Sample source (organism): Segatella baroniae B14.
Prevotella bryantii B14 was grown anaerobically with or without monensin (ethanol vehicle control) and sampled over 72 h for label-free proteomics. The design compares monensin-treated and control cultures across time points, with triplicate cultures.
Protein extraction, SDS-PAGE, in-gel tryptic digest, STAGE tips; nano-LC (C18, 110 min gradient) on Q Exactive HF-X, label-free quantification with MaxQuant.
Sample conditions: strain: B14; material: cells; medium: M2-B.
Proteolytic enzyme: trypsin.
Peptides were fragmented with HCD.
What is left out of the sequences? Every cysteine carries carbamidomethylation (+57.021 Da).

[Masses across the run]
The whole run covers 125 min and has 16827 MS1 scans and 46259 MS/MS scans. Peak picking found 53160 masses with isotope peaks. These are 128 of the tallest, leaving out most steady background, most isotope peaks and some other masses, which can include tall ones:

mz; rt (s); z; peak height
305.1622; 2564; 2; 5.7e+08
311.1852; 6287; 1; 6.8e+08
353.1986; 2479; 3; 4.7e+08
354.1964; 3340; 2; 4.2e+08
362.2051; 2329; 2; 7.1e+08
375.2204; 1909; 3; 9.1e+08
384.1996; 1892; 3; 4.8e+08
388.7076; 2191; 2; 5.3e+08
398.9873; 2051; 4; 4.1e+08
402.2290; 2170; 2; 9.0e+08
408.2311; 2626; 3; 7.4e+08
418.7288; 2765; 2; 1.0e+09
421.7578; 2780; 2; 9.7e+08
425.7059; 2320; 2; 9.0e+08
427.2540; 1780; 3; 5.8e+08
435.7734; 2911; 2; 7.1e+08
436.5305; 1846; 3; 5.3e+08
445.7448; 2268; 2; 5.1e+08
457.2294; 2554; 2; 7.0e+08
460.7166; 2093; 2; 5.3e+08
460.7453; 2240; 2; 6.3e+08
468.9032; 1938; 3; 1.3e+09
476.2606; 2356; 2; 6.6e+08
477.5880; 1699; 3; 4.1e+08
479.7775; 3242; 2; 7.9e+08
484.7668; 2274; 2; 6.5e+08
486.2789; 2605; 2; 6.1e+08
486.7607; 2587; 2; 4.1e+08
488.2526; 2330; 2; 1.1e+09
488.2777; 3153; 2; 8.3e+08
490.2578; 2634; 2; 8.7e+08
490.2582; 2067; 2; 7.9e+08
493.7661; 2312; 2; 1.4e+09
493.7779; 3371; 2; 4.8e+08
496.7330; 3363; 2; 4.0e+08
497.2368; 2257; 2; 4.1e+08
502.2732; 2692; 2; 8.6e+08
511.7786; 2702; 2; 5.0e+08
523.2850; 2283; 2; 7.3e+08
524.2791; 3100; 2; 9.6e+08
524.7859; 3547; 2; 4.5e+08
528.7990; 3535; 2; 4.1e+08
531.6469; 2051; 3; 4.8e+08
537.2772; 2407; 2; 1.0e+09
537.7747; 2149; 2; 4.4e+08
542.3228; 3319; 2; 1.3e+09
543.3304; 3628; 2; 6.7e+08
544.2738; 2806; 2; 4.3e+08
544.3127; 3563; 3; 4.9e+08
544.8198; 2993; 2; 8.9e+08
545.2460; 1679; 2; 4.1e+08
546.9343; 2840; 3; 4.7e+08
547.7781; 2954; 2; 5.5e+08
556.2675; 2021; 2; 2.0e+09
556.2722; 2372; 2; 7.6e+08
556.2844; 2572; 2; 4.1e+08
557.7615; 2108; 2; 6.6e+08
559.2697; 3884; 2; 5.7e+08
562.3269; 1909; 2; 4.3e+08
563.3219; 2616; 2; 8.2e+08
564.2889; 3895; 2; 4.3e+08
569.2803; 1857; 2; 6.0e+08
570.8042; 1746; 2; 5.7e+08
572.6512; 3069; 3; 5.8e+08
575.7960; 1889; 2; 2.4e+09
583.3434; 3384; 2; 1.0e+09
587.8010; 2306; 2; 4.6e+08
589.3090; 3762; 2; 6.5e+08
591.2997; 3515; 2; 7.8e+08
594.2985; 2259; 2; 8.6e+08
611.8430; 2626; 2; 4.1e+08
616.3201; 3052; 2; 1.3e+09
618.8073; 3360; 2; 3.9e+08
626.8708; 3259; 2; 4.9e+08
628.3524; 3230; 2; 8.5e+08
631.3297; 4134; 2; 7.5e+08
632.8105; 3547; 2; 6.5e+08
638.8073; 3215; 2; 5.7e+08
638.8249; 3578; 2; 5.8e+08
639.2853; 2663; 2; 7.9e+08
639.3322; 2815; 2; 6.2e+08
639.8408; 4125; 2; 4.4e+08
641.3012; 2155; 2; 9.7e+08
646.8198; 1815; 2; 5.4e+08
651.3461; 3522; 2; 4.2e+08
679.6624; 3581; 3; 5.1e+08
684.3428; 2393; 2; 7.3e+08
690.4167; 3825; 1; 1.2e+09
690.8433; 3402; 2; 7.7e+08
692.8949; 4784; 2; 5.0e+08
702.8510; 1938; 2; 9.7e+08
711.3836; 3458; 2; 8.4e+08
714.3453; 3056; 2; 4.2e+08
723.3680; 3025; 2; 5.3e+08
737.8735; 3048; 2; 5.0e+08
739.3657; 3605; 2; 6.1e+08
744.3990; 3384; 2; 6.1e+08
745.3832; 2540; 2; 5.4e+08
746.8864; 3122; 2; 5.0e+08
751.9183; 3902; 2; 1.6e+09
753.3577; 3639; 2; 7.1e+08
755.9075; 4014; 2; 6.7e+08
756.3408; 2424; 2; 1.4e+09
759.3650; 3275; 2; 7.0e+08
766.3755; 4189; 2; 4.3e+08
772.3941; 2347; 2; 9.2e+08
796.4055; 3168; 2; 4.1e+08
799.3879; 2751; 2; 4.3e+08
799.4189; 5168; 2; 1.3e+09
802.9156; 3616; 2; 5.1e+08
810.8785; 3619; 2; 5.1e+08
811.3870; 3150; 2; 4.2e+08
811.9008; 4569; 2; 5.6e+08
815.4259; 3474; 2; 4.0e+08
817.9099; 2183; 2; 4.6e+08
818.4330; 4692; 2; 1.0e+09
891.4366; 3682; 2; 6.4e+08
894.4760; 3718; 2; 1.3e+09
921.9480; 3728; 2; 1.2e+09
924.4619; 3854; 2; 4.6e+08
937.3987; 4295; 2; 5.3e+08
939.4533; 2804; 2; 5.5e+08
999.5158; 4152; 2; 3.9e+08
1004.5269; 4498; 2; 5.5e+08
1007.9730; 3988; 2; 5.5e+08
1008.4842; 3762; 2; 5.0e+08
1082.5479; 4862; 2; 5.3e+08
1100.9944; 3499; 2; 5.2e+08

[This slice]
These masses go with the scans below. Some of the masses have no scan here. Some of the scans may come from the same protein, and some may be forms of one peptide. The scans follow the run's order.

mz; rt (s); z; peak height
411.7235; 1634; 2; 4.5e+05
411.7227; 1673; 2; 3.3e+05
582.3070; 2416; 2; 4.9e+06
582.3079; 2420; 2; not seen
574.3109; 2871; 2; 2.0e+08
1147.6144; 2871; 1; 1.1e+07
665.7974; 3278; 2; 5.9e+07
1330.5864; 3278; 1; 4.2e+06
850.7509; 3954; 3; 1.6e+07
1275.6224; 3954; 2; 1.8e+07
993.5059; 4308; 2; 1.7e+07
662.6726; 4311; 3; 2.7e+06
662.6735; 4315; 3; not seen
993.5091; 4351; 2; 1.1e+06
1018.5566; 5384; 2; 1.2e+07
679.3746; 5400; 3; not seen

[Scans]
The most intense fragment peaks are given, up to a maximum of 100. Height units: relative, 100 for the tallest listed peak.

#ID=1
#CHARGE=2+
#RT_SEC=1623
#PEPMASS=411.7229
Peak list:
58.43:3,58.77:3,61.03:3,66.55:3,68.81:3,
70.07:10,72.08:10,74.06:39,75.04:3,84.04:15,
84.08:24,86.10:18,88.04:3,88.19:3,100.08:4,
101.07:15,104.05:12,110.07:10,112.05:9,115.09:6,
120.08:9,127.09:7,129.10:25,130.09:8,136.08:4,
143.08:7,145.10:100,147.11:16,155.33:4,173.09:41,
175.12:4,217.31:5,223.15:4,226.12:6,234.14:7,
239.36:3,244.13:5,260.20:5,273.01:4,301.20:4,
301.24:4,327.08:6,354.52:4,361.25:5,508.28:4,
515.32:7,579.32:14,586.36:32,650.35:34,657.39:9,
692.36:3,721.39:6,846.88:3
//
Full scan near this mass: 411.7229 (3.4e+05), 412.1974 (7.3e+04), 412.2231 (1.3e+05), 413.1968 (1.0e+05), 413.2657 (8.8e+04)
First choice: TAAAM(+15.99)TLK
How sure: 0.99
Source protein: Putative lipoprotein (PBR_1238, D8DYY9, Segatella baroniae)
Fragment matches: 74.06 = a1, 84.08 = imm K-NH3, 86.10 = imm L/I, 104.05 = imm M, 115.09 = internal AA-CO, 129.10 = y1-H2O, 130.09 = y1-NH3, 143.08 = internal AA, 145.10 = a2, 147.11 = y1, 173.09 = b2, 226.12 = b3-H2O, 244.13 = b3, 260.20 = y2, 361.25 = y3, 508.28 = y4, 515.32 = y5-CH4SO, 579.32 = y5, 586.36 = y6-CH4SO, 650.35 = y6, 657.39 = y7-CH4SO, 721.39 = y7

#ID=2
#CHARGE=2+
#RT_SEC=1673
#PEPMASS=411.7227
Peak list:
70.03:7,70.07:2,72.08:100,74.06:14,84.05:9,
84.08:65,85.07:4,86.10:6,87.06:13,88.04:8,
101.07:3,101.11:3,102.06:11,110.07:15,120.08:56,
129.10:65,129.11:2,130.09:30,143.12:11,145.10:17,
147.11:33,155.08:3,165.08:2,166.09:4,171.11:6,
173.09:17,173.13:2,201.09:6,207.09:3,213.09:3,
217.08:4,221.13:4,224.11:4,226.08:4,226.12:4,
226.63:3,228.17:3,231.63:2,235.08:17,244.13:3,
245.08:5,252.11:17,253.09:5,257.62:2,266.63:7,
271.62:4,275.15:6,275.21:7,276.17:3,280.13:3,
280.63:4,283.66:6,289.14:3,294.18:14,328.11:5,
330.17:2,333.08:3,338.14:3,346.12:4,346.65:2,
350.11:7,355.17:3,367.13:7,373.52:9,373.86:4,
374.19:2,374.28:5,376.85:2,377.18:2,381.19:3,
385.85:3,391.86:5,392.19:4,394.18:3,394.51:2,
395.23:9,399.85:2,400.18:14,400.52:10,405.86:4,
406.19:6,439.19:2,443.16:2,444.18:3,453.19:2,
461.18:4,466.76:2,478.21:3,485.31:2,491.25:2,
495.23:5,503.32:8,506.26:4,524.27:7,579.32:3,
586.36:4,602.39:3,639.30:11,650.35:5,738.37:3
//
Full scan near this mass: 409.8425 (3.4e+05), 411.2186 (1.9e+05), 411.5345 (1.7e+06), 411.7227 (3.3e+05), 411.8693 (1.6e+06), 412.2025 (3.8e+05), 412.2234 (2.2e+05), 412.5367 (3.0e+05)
Same precursor as scan 1. Shared peaks include that scan's b2, b3, y1, y5 and y6.
First choice: TAAAM(+15.99)TLK
How sure: 0.90
Source protein: Putative lipoprotein (PBR_1238, D8DYY9, Segatella baroniae)
Fragment matches: 74.06 = a1, 84.08 = imm K-NH3, 86.10 = imm L/I, 101.11 = imm K, 129.10 = y1-H2O, 130.09 = y1-NH3, 145.10 = a2, 147.11 = y1, 155.08 = b2-H2O, 173.09 = b2, 226.12 = b3-H2O, 244.13 = b3, 579.32 = y5, 586.36 = y6-CH4SO, 650.35 = y6
Likely co-fragmented peptide: NHDKVDETFK/3 at m/z 411.54, with 252.11 = b2, 294.18 = y2, 367.13 = b3, 395.23 = y3, 495.23 = b4, 524.27 = y4, 639.30 = y5, 738.37 = y6

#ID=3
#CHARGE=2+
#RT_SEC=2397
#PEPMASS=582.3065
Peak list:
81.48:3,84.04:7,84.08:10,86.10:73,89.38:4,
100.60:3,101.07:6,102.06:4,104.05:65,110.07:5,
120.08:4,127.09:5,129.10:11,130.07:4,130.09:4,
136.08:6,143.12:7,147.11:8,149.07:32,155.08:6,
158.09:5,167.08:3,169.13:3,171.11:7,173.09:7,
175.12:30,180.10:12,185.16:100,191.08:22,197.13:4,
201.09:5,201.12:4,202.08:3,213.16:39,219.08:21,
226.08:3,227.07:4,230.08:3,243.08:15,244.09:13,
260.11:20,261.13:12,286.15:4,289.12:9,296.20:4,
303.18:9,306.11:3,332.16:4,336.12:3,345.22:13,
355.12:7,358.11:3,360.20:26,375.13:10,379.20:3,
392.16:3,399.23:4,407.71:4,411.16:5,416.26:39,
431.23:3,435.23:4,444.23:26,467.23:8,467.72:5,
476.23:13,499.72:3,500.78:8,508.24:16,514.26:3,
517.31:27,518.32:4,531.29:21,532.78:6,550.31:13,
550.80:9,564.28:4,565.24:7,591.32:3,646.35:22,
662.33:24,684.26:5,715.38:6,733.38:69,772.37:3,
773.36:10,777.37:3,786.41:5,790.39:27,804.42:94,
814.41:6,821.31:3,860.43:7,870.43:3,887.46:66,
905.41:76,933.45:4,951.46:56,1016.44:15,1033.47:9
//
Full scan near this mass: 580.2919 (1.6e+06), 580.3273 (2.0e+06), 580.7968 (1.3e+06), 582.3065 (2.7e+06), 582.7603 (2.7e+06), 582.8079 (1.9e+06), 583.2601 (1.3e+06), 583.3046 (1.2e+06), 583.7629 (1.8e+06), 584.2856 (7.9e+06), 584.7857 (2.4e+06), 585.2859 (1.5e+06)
First choice: VIM(+15.99)ASETAGIR
How sure: 0.99
Source protein: Putative lipoprotein (PBR_1238, D8DYY9, Segatella baroniae)
Fragment matches: 84.04 = imm E-H2O, 86.10 = imm L/I, 102.06 = imm E, 104.05 = imm M, 143.12 = internal GI-CO, 155.08 = internal TA-H2O, 158.09 = y1-NH3, 171.11 = internal GI, 173.09 = internal TA, 175.12 = y1, 185.16 = a2, 191.08 = internal M(+15.99)A-CO, 213.16 = b2, 219.08 = internal M(+15.99)A, 261.13 = internal IM(+15.99), 296.20 = b3-CH4SO, 306.11 = internal M(+15.99)AS, 345.22 = y3, 360.20 = b3, 416.26 = y4, 431.23 = b4, 444.23 = y9-CH4SO++, 467.23 = y9-H2O++, 467.72 = y9-NH3++, 476.23 = y9++, 500.78 = y10-CH4SO++, 517.31 = y5, 532.78 = y10++, 550.31 = p-CH4SO++, 646.35 = y6, 715.38 = y7-H2O, 733.38 = y7, 786.41 = y8-H2O, 804.42 = y8, 887.46 = y9-CH4SO, 933.45 = y9-H2O, 951.46 = y9
Likely co-fragmented peptide: MQDQMDLQR/2 at m/z 582.76, with 260.11 = b2, 303.18 = y2, 375.13 = b3, 531.29 = y4, 662.33 = y5, 790.39 = y6, 905.41 = y7, 1033.47 = y8

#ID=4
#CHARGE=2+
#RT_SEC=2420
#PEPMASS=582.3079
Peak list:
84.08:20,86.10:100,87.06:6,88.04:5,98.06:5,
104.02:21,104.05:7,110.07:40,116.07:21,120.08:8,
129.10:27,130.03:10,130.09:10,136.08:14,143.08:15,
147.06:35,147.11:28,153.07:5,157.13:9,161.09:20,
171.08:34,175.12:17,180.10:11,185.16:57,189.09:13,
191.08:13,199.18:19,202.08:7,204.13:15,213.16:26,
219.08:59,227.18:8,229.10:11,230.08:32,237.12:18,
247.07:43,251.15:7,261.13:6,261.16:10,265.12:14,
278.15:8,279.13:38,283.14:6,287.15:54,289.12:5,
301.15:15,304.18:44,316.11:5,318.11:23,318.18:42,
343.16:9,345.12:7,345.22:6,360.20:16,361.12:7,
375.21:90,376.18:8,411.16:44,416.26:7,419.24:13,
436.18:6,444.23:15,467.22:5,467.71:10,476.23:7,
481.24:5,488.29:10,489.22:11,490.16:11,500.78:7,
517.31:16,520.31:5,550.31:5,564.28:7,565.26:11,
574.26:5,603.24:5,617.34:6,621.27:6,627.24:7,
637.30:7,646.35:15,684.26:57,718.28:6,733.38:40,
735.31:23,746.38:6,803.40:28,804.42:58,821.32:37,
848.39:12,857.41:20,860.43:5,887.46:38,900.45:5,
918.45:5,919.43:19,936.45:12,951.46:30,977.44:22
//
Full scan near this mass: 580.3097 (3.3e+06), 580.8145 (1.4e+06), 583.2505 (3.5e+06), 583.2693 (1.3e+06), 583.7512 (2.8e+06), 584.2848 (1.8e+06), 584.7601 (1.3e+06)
Same precursor as scan 3 and at about the same time. The peaks in common include scan 3's y3, y4, y5, y6, y7, y8, y9 and y9++.
First choice: VIM(+15.99)ASETAGIR
How sure: 0.99
Source protein: Putative lipoprotein (PBR_1238, D8DYY9, Segatella baroniae)
Fragment matches: 86.10 = imm L/I, 104.05 = imm M, 175.12 = y1, 185.16 = a2, 213.16 = b2, 345.22 = y3, 360.20 = b3, 416.26 = y4, 444.23 = y9-CH4SO++, 467.22 = y9-H2O++, 476.23 = y9++, 517.31 = y5, 550.31 = p-CH4SO++, 646.35 = y6, 733.38 = y7, 804.42 = y8, 887.46 = y9-CH4SO, 951.46 = y9
Likely co-fragmented peptide: DMAINNMDNK/2 at m/z 583.25, with 147.11 = y1, 247.07 = b2, 261.16 = y2, 318.11 = b3, 376.18 = y3, 621.27 = y5, 735.31 = y6, 848.39 = y7, 919.43 = y8

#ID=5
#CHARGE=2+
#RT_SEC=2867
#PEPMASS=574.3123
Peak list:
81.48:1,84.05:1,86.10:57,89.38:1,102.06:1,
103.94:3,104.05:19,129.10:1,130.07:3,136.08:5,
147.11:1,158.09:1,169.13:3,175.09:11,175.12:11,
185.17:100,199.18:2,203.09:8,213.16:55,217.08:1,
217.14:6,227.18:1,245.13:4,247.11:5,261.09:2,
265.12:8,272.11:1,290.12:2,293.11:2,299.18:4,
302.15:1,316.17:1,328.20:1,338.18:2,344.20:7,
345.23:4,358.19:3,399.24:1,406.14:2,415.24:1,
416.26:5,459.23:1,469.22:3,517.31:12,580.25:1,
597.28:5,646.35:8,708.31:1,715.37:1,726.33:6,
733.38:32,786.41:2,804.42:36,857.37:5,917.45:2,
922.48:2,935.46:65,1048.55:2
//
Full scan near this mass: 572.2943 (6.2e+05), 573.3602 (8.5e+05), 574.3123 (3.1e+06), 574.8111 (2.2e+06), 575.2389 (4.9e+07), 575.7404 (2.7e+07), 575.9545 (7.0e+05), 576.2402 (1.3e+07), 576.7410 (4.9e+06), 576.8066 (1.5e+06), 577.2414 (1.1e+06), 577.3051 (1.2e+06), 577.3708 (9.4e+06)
Relative to scan 3, this peptide measures about 15.99 Da lighter. The peaks in common include that scan's b2, y1, y3, y4, y5, y6, y7 and y8. Shifted by that mass: scan 3's b3 to 344.20, b4 to 415.24, y9 to 935.46.
First choice: VIMASETAGIR
How sure: 0.99
Source protein: Putative lipoprotein (PBR_1238, D8DYY9, Segatella baroniae)
Fragment matches: 84.05 = imm E-H2O, 86.10 = imm L/I, 102.06 = imm E, 104.05 = imm M, 158.09 = y1-NH3, 175.09 = internal MA-CO, 175.12 = y1, 185.17 = a2, 203.09 = internal MA, 213.16 = b2, 217.08 = internal SE, 217.14 = internal IM-CO, 245.13 = internal IM, 272.11 = internal MAS-H2O, 290.12 = internal MAS, 316.17 = internal IMA, 328.20 = y3-NH3, 344.20 = b3, 345.23 = y3, 358.19 = y7-H2O++, 399.24 = y4-NH3, 415.24 = b4, 416.26 = y4, 459.23 = y9-H2O++, 517.31 = y5, 646.35 = y6, 715.37 = y7-H2O, 733.38 = y7, 786.41 = y8-H2O, 804.42 = y8, 917.45 = y9-H2O, 935.46 = y9, 1048.55 = y10
Likely co-fragmented peptide: EYMEQMYR/2 at m/z 575.24, with 293.11 = b2, 338.18 = y2, 469.22 = y3, 597.28 = y4, 726.33 = y5, 857.37 = y6

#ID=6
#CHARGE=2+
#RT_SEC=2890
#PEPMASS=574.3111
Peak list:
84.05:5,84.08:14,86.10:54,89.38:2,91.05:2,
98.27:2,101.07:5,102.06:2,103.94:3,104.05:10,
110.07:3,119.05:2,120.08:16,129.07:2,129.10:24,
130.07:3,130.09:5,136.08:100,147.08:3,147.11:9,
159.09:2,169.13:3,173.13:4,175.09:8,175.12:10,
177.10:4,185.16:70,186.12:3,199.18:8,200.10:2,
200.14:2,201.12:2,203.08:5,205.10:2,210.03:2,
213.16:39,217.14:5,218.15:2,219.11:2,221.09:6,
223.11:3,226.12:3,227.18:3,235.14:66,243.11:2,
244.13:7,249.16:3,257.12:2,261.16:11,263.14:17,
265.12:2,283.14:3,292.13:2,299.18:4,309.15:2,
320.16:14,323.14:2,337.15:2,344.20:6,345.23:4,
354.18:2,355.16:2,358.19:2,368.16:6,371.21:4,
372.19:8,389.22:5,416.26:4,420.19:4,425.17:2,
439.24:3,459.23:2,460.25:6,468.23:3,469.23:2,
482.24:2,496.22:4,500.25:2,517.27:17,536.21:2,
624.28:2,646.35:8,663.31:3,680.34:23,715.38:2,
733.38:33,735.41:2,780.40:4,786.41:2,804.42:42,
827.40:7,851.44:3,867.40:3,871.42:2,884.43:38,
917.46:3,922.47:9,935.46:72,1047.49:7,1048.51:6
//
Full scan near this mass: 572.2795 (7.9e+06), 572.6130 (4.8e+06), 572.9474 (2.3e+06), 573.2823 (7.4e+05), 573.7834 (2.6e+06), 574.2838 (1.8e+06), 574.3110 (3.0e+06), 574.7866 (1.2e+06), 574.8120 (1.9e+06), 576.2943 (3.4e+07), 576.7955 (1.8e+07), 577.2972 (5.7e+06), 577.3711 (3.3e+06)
The same precursor as scan 5 and at about the same time. The peaks in common include scan 5's b3, y1, y3, y4, y6, y7, y8 and y9.
First choice: VIMASETAGIR
How sure: 0.99
Source protein: Putative lipoprotein (PBR_1238, D8DYY9, Segatella baroniae)
Fragment matches: 84.05 = imm E-H2O, 86.10 = imm L/I, 102.06 = imm E, 104.05 = imm M, 175.12 = y1, 185.16 = a2, 213.16 = b2, 344.20 = b3, 345.23 = y3, 358.19 = y7-H2O++, 416.26 = y4, 459.23 = y9-H2O++, 646.35 = y6, 715.38 = y7-H2O, 733.38 = y7, 786.41 = y8-H2O, 804.42 = y8, 917.46 = y9-H2O, 935.46 = y9
Likely co-fragmented peptide: VYGFYGAQNK/2 at m/z 573.78, with 147.11 = y1, 261.16 = y2, 263.14 = b2, 320.16 = b3, 389.22 = y3, 460.25 = y4, 680.34 = y6, 827.40 = y7, 884.43 = y8, 1047.49 = y9

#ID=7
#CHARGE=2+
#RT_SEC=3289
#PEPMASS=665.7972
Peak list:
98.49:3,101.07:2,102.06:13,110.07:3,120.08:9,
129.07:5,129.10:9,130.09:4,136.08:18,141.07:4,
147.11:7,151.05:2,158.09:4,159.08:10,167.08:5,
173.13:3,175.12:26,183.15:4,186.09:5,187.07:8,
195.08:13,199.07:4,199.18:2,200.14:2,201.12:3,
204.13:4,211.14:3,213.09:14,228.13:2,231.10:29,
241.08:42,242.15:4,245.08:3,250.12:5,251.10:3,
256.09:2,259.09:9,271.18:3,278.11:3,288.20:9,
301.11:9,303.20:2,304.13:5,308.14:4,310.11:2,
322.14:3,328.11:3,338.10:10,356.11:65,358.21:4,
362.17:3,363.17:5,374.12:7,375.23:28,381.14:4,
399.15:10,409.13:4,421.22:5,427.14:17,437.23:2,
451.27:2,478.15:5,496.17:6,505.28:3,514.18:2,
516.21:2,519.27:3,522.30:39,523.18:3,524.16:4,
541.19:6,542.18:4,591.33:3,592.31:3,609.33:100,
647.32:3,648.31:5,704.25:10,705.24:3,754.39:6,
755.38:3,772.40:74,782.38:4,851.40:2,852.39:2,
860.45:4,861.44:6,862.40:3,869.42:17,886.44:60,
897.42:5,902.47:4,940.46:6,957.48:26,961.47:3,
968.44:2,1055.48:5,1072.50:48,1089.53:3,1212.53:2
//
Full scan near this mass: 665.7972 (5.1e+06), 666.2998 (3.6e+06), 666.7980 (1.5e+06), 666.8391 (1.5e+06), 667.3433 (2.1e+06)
First choice: EEDANYSFSIR
How sure: 0.99
Source protein: Putative lipoprotein (PBR_1238, D8DYY9, Segatella baroniae)
Fragment matches: 102.06 = a1, 120.08 = imm F, 136.08 = imm Y, 158.09 = y1-NH3, 159.08 = internal DA-CO, 173.13 = internal SI-CO, 175.12 = y1, 186.09 = internal AN, 187.07 = internal DA, 201.12 = internal SI, 231.10 = a2, 241.08 = b2-H2O, 245.08 = internal ED, 250.12 = internal NY-CO, 251.10 = internal YS, 259.09 = b2, 271.18 = y2-NH3, 278.11 = internal NY, 288.20 = y2, 301.11 = internal DAN, 304.13 = internal SFS-H2O, 322.14 = internal SFS, 356.11 = b3-H2O, 358.21 = y3-NH3, 374.12 = b3, 375.23 = y3, 427.14 = b4-H2O, 522.30 = y4, 541.19 = b5-H2O, 542.18 = b5-NH3, 591.33 = y5-H2O, 592.31 = y5-NH3, 609.33 = y5, 704.25 = b6-H2O, 705.24 = b6-NH3, 754.39 = y6-H2O, 755.38 = y6-NH3, 772.40 = y6, 869.42 = y7-NH3, 886.44 = y7, 940.46 = y8-NH3, 957.48 = y8, 1055.48 = y9-NH3, 1072.50 = y9

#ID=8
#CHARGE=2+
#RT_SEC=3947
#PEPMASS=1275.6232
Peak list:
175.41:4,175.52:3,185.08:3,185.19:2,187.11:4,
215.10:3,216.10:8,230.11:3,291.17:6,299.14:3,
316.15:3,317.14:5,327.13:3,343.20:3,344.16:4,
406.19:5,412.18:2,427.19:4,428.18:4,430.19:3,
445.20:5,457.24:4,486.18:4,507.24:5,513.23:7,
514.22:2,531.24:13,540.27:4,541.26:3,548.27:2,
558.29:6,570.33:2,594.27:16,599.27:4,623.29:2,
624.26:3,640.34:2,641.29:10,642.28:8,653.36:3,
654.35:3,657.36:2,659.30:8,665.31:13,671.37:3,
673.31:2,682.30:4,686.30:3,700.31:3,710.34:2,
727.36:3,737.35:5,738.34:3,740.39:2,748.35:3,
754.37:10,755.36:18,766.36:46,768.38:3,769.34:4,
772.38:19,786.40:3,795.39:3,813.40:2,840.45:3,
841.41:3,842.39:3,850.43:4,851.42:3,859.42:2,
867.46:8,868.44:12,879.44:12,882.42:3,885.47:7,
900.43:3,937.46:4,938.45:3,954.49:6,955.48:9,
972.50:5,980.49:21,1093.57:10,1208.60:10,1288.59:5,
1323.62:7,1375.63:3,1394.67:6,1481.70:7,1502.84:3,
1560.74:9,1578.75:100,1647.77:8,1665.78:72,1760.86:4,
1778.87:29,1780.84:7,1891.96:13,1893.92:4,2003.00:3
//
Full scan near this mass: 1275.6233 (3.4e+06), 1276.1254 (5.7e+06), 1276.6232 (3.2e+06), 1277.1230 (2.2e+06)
First choice: DVTNTQLLSPSADDITITASTDGSK
How sure: 0.99
Source protein: Putative lipoprotein (PBR_1238, D8DYY9, Segatella baroniae)
Fragment matches: 187.11 = a2, 215.10 = b2, 216.10 = internal TN, 230.11 = internal TQ, 291.17 = y3, 299.14 = internal TNT-H2O, 316.15 = b3, 317.14 = internal TNT, 343.20 = internal TQL, 344.16 = internal NTQ, 406.19 = y4, 412.18 = b4-H2O, 430.19 = b4, 445.20 = internal TNTQ, 457.24 = internal NTQL, 507.24 = y5, 513.23 = b5-H2O, 514.22 = b5-NH3, 531.24 = b5, 594.27 = y6, 599.27 = internal PSADDI, 641.29 = b6-H2O, 642.28 = b6-NH3, 659.30 = b6, 665.31 = y7, 748.35 = y8-H2O, 754.37 = b7-H2O, 755.36 = b7-NH3, 766.36 = y8, 772.38 = b7, 867.46 = b8-H2O, 868.44 = b8-NH3, 879.44 = y9, 885.47 = b8, 937.46 = y19-H2O++, 954.49 = b9-H2O, 955.48 = b9-NH3, 972.50 = b9, 980.49 = y10, 1093.57 = y11, 1208.60 = y12, 1323.62 = y13, 1394.67 = y14, 1481.70 = y15, 1560.74 = y16-H2O, 1578.75 = y16, 1647.77 = y17-H2O, 1665.78 = y17, 1760.86 = y18-H2O, 1778.87 = y18, 1891.96 = y19

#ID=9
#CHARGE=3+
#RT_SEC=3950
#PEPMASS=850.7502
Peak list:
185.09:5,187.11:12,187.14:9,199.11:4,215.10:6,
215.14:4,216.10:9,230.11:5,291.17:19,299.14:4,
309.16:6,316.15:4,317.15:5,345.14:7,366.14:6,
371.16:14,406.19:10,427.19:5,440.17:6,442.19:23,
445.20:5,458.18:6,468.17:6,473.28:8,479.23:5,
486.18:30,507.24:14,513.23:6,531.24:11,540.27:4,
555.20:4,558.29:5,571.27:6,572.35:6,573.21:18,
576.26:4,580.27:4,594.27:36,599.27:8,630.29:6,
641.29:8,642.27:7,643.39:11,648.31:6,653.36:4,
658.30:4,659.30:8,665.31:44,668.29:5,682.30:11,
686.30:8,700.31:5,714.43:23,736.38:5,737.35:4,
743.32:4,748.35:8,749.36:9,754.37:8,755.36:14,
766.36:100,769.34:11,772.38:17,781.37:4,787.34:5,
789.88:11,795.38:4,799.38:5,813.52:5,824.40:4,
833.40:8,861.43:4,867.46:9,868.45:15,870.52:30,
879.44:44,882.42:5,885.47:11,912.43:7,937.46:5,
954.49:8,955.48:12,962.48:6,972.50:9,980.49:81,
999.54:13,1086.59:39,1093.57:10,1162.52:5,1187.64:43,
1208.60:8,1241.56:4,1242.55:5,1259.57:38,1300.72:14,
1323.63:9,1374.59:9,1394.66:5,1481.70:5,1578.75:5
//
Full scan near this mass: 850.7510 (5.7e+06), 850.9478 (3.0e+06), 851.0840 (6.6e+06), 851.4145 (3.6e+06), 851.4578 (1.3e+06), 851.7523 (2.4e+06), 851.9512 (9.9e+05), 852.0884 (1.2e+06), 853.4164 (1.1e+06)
Same neutral mass as scan 8, at another charge and at about the same time. Shared peaks include that scan's y9, y10, y11, y12, y13, y14, y15 and y16.
First choice: DVTNTQLLSPSADDITITASTDGSK
How sure: 0.99
Source protein: Putative lipoprotein (PBR_1238, D8DYY9, Segatella baroniae)
Fragment matches: 185.09 = internal SP, 187.11 = a2, 187.14 = internal IT-CO, 215.10 = b2, 215.14 = internal IT, 216.10 = internal TN, 230.11 = internal TQ, 291.17 = y3, 299.14 = internal TNT-H2O, 316.15 = b3, 317.15 = internal TNT, 371.16 = internal PSAD, 406.19 = y4, 445.20 = internal TNTQ, 486.18 = internal PSADD, 507.24 = y5, 513.23 = b5-H2O, 531.24 = b5, 576.26 = y6-H2O, 594.27 = y6, 599.27 = internal PSADDI, 641.29 = b6-H2O, 642.27 = b6-NH3, 659.30 = b6, 665.31 = y7, 748.35 = y8-H2O, 754.37 = b7-H2O, 755.36 = b7-NH3, 766.36 = y8, 772.38 = b7, 789.88 = y16++, 861.43 = y9-H2O, 867.46 = b8-H2O, 868.45 = b8-NH3, 879.44 = y9, 885.47 = b8, 954.49 = b9-H2O, 955.48 = b9-NH3, 962.48 = y10-H2O, 972.50 = b9, 980.49 = y10, 1093.57 = y11, 1208.60 = y12, 1323.63 = y13, 1394.66 = y14, 1481.70 = y15, 1578.75 = y16
Likely co-fragmented peptide: ANGGTLTSEGVAAVNALR/2 at m/z 850.95, with 473.28 = y4, 572.35 = y5, 643.39 = y6, 714.43 = y7, 870.52 = y9, 1086.59 = y11, 1187.64 = y12, 1300.72 = y13

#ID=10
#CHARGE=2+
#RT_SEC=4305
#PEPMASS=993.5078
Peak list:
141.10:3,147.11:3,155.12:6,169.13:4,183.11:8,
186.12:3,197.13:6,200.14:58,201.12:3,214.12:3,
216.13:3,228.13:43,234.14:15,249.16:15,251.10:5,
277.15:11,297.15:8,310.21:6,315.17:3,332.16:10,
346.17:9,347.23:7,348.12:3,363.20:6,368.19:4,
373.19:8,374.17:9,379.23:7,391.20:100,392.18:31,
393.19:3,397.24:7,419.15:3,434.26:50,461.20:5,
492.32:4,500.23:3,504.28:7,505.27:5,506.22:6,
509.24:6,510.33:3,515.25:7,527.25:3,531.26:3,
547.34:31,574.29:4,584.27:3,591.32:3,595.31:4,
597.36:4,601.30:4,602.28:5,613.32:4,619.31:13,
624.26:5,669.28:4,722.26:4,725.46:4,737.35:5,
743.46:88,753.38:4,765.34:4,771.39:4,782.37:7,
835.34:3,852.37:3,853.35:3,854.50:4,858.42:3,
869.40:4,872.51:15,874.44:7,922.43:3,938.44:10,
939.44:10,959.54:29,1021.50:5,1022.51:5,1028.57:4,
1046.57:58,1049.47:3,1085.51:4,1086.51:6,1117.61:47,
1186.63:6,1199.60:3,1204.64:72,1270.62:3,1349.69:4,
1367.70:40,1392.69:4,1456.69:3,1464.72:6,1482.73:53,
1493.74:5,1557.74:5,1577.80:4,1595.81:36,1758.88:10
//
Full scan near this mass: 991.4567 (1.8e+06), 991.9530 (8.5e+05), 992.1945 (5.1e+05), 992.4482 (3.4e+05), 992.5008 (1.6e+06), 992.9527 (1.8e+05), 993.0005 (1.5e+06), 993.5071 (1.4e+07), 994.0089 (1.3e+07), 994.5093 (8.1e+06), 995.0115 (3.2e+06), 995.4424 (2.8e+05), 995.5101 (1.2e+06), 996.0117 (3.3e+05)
First choice: NLYLDYSASSEPVISLSK
How sure: 0.99
Source protein: Putative lipoprotein (PBR_1238, D8DYY9, Segatella baroniae)
Fragment matches: 147.11 = y1, 169.13 = internal PV-CO, 183.11 = internal IS-H2O, 197.13 = internal PV, 200.14 = a2, 201.12 = internal IS, 216.13 = y2-H2O, 228.13 = b2, 234.14 = y2, 249.16 = internal LY-CO, 251.10 = internal YS, 277.15 = internal LY, 310.21 = internal PVI, 347.23 = y3, 363.20 = a3, 373.19 = b3-H2O, 374.17 = b3-NH3, 391.20 = b3, 392.18 = internal YLD, 397.24 = internal PVIS, 434.26 = y4, 504.28 = b4, 505.27 = internal LYLD, 510.33 = internal PVISL, 547.34 = y5, 597.36 = internal PVISLS, 601.30 = b5-H2O, 602.28 = b5-NH3, 619.31 = b5, 743.46 = y7, 765.34 = b6-NH3, 782.37 = b6, 852.37 = b7-NH3, 854.50 = y8-H2O, 869.40 = b7, 872.51 = y8, 922.43 = b8-H2O, 959.54 = y9, 1028.57 = y10-H2O, 1046.57 = y10, 1117.61 = y11, 1186.63 = y12-H2O, 1204.64 = y12, 1349.69 = y13-H2O, 1367.70 = y13, 1464.72 = y14-H2O, 1482.73 = y14, 1577.80 = y15-H2O, 1595.81 = y15, 1758.88 = y16

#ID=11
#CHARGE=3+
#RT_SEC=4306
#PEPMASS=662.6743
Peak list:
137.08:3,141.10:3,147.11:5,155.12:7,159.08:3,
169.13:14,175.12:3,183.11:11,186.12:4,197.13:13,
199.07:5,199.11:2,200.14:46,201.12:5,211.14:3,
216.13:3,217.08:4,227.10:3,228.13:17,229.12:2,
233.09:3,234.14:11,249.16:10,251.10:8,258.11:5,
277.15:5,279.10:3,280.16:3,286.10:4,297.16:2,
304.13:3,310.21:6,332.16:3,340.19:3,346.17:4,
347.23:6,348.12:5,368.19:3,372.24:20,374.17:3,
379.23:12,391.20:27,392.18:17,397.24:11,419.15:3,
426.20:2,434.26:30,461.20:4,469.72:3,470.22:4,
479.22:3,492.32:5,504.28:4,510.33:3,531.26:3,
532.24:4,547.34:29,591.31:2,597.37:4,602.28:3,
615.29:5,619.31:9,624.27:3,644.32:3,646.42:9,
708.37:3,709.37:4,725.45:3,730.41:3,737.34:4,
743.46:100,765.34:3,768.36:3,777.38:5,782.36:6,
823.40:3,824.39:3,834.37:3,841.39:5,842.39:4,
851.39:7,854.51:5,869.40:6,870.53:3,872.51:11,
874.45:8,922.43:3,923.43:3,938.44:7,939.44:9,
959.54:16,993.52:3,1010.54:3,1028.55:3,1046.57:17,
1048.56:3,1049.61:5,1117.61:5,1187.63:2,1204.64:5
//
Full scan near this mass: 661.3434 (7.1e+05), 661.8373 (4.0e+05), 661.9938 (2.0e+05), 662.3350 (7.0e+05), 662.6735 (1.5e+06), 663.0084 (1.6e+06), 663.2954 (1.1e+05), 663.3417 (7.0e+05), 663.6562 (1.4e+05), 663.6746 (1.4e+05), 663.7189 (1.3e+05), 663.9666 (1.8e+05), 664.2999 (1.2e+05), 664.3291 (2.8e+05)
The same neutral mass as scan 10, at another charge and at about the same time. Recurring here: that scan's y4, y5, y7, y8, y9, y10, y11 and y12.
First choice: NLYLDYSASSEPVISLSK
How sure: 0.99
Source protein: Putative lipoprotein (PBR_1238, D8DYY9, Segatella baroniae)
Fragment matches: 147.11 = y1, 159.08 = internal SA, 169.13 = internal PV-CO, 183.11 = internal IS-H2O, 197.13 = internal PV, 199.07 = internal SE-H2O, 199.11 = internal EP-CO, 200.14 = a2, 201.12 = internal IS, 216.13 = y2-H2O, 217.08 = internal SE, 227.10 = internal EP, 228.13 = b2, 229.12 = internal LD, 233.09 = internal YS-H2O, 234.14 = y2, 249.16 = internal LY-CO, 251.10 = internal YS, 277.15 = internal LY, 279.10 = internal DY, 310.21 = internal PVI, 347.23 = y3, 372.24 = y7++, 374.17 = b3-NH3, 391.20 = b3, 392.18 = internal YLD, 397.24 = internal PVIS, 434.26 = y4, 479.22 = internal LDYS, 504.28 = b4, 547.34 = y5, 591.31 = a5, 602.28 = b5-NH3, 619.31 = b5, 646.42 = y6, 725.45 = y7-H2O, 743.46 = y7, 765.34 = b6-NH3, 851.39 = b7-H2O, 869.40 = b7, 872.51 = y8, 922.43 = b8-H2O, 959.54 = y9, 1028.55 = y10-H2O, 1046.57 = y10, 1117.61 = y11, 1204.64 = y12

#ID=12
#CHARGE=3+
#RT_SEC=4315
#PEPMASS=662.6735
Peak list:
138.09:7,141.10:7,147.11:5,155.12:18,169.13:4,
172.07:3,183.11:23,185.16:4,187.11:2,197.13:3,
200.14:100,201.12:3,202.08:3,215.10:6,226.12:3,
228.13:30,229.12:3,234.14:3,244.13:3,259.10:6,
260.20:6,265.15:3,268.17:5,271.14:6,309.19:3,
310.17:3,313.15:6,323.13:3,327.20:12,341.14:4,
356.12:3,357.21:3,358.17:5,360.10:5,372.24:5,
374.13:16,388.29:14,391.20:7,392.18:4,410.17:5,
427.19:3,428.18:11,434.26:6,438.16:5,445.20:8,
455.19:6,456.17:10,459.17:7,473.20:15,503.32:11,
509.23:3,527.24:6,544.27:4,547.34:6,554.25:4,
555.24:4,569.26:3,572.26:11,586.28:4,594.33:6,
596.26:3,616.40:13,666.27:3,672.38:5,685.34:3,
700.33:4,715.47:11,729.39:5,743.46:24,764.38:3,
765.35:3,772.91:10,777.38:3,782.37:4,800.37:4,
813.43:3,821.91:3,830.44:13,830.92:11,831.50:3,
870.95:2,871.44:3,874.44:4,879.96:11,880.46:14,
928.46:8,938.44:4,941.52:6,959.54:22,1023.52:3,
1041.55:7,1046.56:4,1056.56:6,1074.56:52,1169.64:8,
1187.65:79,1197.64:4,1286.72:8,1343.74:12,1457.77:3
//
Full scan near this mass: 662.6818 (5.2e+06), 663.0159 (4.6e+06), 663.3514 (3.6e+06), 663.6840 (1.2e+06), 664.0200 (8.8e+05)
Same neutral mass as scan 10, at another charge and at about the same time. Shared peaks include that scan's b6, y1, y2, y4, y5, y7, y9 and y10.
First choice: NLYLDYSASSEPVISLSK
How sure: 0.99
Source protein: Putative lipoprotein (PBR_1238, D8DYY9, Segatella baroniae)
Fragment matches: 147.11 = y1, 200.14 = a2, 228.13 = b2, 234.14 = y2, 372.24 = y7++, 391.20 = b3, 392.18 = internal YLD, 434.26 = y4, 547.34 = y5, 555.24 = internal YLDY, 743.46 = y7, 765.35 = b6-NH3, 782.37 = b6, 941.52 = y9-H2O, 959.54 = y9, 1046.56 = y10
Likely co-fragmented peptide: NLVDSNGVIDEDVLDKLK/3 at m/z 662.68, with 260.20 = y2, 327.20 = b3, 388.29 = y3, 503.32 = y4, 616.40 = y5, 715.47 = y6, 1074.56 = y9, 1187.65 = y10, 1286.72 = y11, 1343.74 = y12

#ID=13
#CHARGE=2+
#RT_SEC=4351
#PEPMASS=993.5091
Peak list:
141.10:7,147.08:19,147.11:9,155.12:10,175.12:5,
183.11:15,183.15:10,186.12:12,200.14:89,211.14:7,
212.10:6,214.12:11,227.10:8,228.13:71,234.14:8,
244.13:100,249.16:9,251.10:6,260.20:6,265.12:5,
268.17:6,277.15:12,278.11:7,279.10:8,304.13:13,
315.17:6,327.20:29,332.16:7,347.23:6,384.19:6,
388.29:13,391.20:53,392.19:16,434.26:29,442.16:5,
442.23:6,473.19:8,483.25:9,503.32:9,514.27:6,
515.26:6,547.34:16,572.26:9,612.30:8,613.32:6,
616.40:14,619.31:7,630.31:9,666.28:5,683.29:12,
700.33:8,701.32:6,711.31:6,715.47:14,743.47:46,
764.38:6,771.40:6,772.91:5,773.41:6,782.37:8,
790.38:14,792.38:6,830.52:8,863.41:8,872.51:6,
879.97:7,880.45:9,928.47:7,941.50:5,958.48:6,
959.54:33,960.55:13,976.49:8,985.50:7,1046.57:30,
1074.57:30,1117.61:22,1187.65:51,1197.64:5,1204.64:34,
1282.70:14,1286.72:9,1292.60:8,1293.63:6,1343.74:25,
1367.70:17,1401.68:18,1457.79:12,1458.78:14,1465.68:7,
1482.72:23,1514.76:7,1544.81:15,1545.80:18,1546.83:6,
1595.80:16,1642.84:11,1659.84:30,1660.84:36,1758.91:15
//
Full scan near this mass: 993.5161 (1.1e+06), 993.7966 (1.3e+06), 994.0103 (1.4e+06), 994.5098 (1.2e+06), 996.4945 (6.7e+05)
Same neutral mass as scan 11, in a different charge state. Shared peaks include that scan's y4, y5, y7, y8, y9, y10, y11 and y12.
First choice: NLYLDYSASSEPVISLSK
How sure: 0.99
Source protein: Putative lipoprotein (PBR_1238, D8DYY9, Segatella baroniae)
Fragment matches: 147.11 = y1, 200.14 = a2, 228.13 = b2, 234.14 = y2, 347.23 = y3, 391.20 = b3, 434.26 = y4, 547.34 = y5, 619.31 = b5, 743.47 = y7, 782.37 = b6, 872.51 = y8, 959.54 = y9, 1046.57 = y10, 1117.61 = y11, 1204.64 = y12, 1367.70 = y13, 1482.72 = y14, 1595.80 = y15

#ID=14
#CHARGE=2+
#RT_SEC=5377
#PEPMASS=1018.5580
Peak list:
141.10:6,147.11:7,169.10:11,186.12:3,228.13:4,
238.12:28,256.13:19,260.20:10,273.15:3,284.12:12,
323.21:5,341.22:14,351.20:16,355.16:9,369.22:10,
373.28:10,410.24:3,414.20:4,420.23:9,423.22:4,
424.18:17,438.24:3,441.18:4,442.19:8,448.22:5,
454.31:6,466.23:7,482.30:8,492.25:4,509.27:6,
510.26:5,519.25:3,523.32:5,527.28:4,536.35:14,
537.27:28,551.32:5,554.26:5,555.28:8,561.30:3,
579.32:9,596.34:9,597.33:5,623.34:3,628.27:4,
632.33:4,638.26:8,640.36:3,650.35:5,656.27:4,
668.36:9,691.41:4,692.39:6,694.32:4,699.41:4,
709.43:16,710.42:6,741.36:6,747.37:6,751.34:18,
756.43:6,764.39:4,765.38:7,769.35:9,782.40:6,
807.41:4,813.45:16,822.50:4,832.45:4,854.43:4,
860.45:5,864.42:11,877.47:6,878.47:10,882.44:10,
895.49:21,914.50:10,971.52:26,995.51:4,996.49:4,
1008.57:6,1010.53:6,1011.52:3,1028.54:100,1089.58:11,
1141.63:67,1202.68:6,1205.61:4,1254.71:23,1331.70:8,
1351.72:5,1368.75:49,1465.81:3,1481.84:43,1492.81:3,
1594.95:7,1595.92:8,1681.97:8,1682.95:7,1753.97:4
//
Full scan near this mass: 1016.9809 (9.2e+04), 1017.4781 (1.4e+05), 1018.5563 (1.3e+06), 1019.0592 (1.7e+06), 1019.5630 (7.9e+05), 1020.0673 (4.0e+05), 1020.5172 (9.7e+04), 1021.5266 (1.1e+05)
First choice: DAPASILNLLGGTGGYYIIK
How sure: 0.99
Source protein: Putative lipoprotein (PBR_1238, D8DYY9, Segatella baroniae)
Fragment matches: 141.10 = internal AP-CO, 147.11 = y1, 169.10 = internal AP, 228.13 = internal LN, 256.13 = a3, 260.20 = y2, 284.12 = b3, 341.22 = internal ILN, 355.16 = b4, 373.28 = y3, 414.20 = a5, 424.18 = b5-H2O, 441.18 = internal GGYY, 442.19 = b5, 482.30 = internal PASIL, 527.28 = a6, 536.35 = y4, 537.27 = b6-H2O, 555.28 = b6, 596.34 = internal PASILN, 650.35 = b7-H2O, 668.36 = b7, 699.41 = y5, 756.43 = y6, 764.39 = b8-H2O, 765.38 = b8-NH3, 782.40 = b8, 813.45 = y7, 877.47 = b9-H2O, 878.47 = b9-NH3, 895.49 = b9, 914.50 = y8, 971.52 = y9, 1008.57 = b10, 1010.53 = y10-H2O, 1011.52 = y10-NH3, 1028.54 = y10, 1141.63 = y11, 1254.71 = y12, 1351.72 = y13-NH3, 1368.75 = y13, 1481.84 = y14, 1681.97 = y16
Likely co-fragmented peptide: LTYNDVEIGSITVNEELK/2 at m/z 1019.02, with 492.25 = b4, 632.33 = y5, 832.45 = y7, 1089.58 = y10, 1205.61 = b11, 1331.70 = y12

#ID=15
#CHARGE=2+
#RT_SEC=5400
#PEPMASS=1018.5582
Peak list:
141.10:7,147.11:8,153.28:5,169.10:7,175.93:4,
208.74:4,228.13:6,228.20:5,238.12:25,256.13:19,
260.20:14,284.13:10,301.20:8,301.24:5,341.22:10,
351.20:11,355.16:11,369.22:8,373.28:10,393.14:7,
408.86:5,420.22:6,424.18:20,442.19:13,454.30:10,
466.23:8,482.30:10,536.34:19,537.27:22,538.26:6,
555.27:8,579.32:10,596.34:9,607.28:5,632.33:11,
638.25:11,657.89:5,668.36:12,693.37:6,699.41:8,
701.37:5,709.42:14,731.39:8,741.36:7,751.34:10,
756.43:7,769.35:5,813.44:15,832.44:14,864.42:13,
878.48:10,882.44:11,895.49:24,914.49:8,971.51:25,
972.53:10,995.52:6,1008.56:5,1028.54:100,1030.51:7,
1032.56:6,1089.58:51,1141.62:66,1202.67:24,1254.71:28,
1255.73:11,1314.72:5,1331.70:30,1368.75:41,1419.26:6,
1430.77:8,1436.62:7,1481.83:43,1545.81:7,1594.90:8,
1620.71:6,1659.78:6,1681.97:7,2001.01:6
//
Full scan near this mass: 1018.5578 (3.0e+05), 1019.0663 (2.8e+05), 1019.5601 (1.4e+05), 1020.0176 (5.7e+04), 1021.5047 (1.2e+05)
The same precursor as scan 14 and at about the same time. The peaks in common include scan 14's y8, y9, y10, y11, y12, y13, y14 and y16.
First choice: DAPASILNLLGGTGGYYIIK
How sure: 0.99
Source protein: Putative lipoprotein (PBR_1238, D8DYY9, Segatella baroniae)
Fragment matches: 141.10 = internal AP-CO, 147.11 = y1, 169.10 = internal AP, 228.13 = internal LN, 256.13 = a3, 260.20 = y2, 284.13 = b3, 341.22 = internal ILN, 355.16 = b4, 373.28 = y3, 424.18 = b5-H2O, 442.19 = b5, 454.30 = internal ILNL, 482.30 = internal PASIL, 536.34 = y4, 537.27 = b6-H2O, 555.27 = b6, 596.34 = internal PASILN, 668.36 = b7, 699.41 = y5, 756.43 = y6, 813.44 = y7, 895.49 = b9, 914.49 = y8, 971.51 = y9, 1008.56 = b10, 1028.54 = y10, 1141.62 = y11, 1254.71 = y12, 1368.75 = y13, 1481.83 = y14, 1594.90 = y15, 1681.97 = y16
Likely co-fragmented peptide: LTYNDVEIGSITVNEELK/2 at m/z 1019.03, with 731.39 = y6, 832.44 = y7, 1089.58 = y10, 1331.70 = y12, 1430.77 = y13, 1545.81 = y14

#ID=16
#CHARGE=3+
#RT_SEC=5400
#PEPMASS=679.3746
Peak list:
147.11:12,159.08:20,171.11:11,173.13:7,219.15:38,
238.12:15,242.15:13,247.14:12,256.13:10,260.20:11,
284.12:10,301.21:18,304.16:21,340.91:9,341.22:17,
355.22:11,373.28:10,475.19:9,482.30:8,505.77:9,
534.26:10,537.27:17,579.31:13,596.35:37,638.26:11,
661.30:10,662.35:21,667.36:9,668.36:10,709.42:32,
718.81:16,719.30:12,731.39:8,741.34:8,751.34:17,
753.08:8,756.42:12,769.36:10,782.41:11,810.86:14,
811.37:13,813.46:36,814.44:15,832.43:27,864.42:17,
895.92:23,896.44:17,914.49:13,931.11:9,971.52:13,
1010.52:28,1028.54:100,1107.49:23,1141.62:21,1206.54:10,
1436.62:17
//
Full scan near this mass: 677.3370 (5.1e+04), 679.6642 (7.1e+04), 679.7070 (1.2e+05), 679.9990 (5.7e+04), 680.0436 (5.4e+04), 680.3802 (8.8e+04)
Same neutral mass as scan 15, in a different charge state and at about the same time. Shared peaks include scan 15's y2, y3, y6, y7, y8, y9, y10 and y11.
First choice: DAPASILNLLGGTGGYYIIK
How sure: 0.99
Source protein: Putative lipoprotein (PBR_1238, D8DYY9, Segatella baroniae)
Fragment matches: 147.11 = y1, 159.08 = a2, 256.13 = a3, 260.20 = y2, 284.12 = b3, 341.22 = internal ILN, 373.28 = y3, 482.30 = internal PASIL, 505.77 = y10-H2O++, 537.27 = b6-H2O, 668.36 = b7, 756.42 = y6, 782.41 = b8, 813.46 = y7, 914.49 = y8, 971.52 = y9, 1010.52 = y10-H2O, 1028.54 = y10, 1141.62 = y11

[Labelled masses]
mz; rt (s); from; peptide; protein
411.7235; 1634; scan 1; TAAAM(+15.99)TLK; Putative lipoprotein (D8DYY9)
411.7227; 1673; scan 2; TAAAM(+15.99)TLK; Putative lipoprotein (D8DYY9)
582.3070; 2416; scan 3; VIM(+15.99)ASETAGIR; Putative lipoprotein (D8DYY9)
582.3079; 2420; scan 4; VIM(+15.99)ASETAGIR; Putative lipoprotein (D8DYY9)
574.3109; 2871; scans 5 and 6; VIMASETAGIR; Putative lipoprotein (D8DYY9)
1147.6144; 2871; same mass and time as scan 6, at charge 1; VIMASETAGIR; Putative lipoprotein (D8DYY9)
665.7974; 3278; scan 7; EEDANYSFSIR; Putative lipoprotein (D8DYY9)
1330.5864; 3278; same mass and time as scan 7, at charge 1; EEDANYSFSIR; Putative lipoprotein (D8DYY9)
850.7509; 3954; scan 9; DVTNTQLLSPSADDITITASTDGSK; Putative lipoprotein (D8DYY9)
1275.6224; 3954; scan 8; DVTNTQLLSPSADDITITASTDGSK; Putative lipoprotein (D8DYY9)
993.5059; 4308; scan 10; NLYLDYSASSEPVISLSK; Putative lipoprotein (D8DYY9)
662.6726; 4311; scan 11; NLYLDYSASSEPVISLSK; Putative lipoprotein (D8DYY9)
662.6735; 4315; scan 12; NLYLDYSASSEPVISLSK; Putative lipoprotein (D8DYY9)
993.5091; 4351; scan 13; NLYLDYSASSEPVISLSK; Putative lipoprotein (D8DYY9)
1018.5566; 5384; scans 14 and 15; DAPASILNLLGGTGGYYIIK; Putative lipoprotein (D8DYY9)
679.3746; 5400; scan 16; DAPASILNLLGGTGGYYIIK; Putative lipoprotein (D8DYY9)

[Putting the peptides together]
- Scans 1, 2, 3, 4, 5, 6, 7, 8, 9, 10, 11, 12, 13, 14, 15 and 16: 6 peptides of Putative lipoprotein (PBR_1238, D8DYY9, Segatella baroniae). These scans cover residues 42-66, 111-121 and 209-265 of its 495 residues.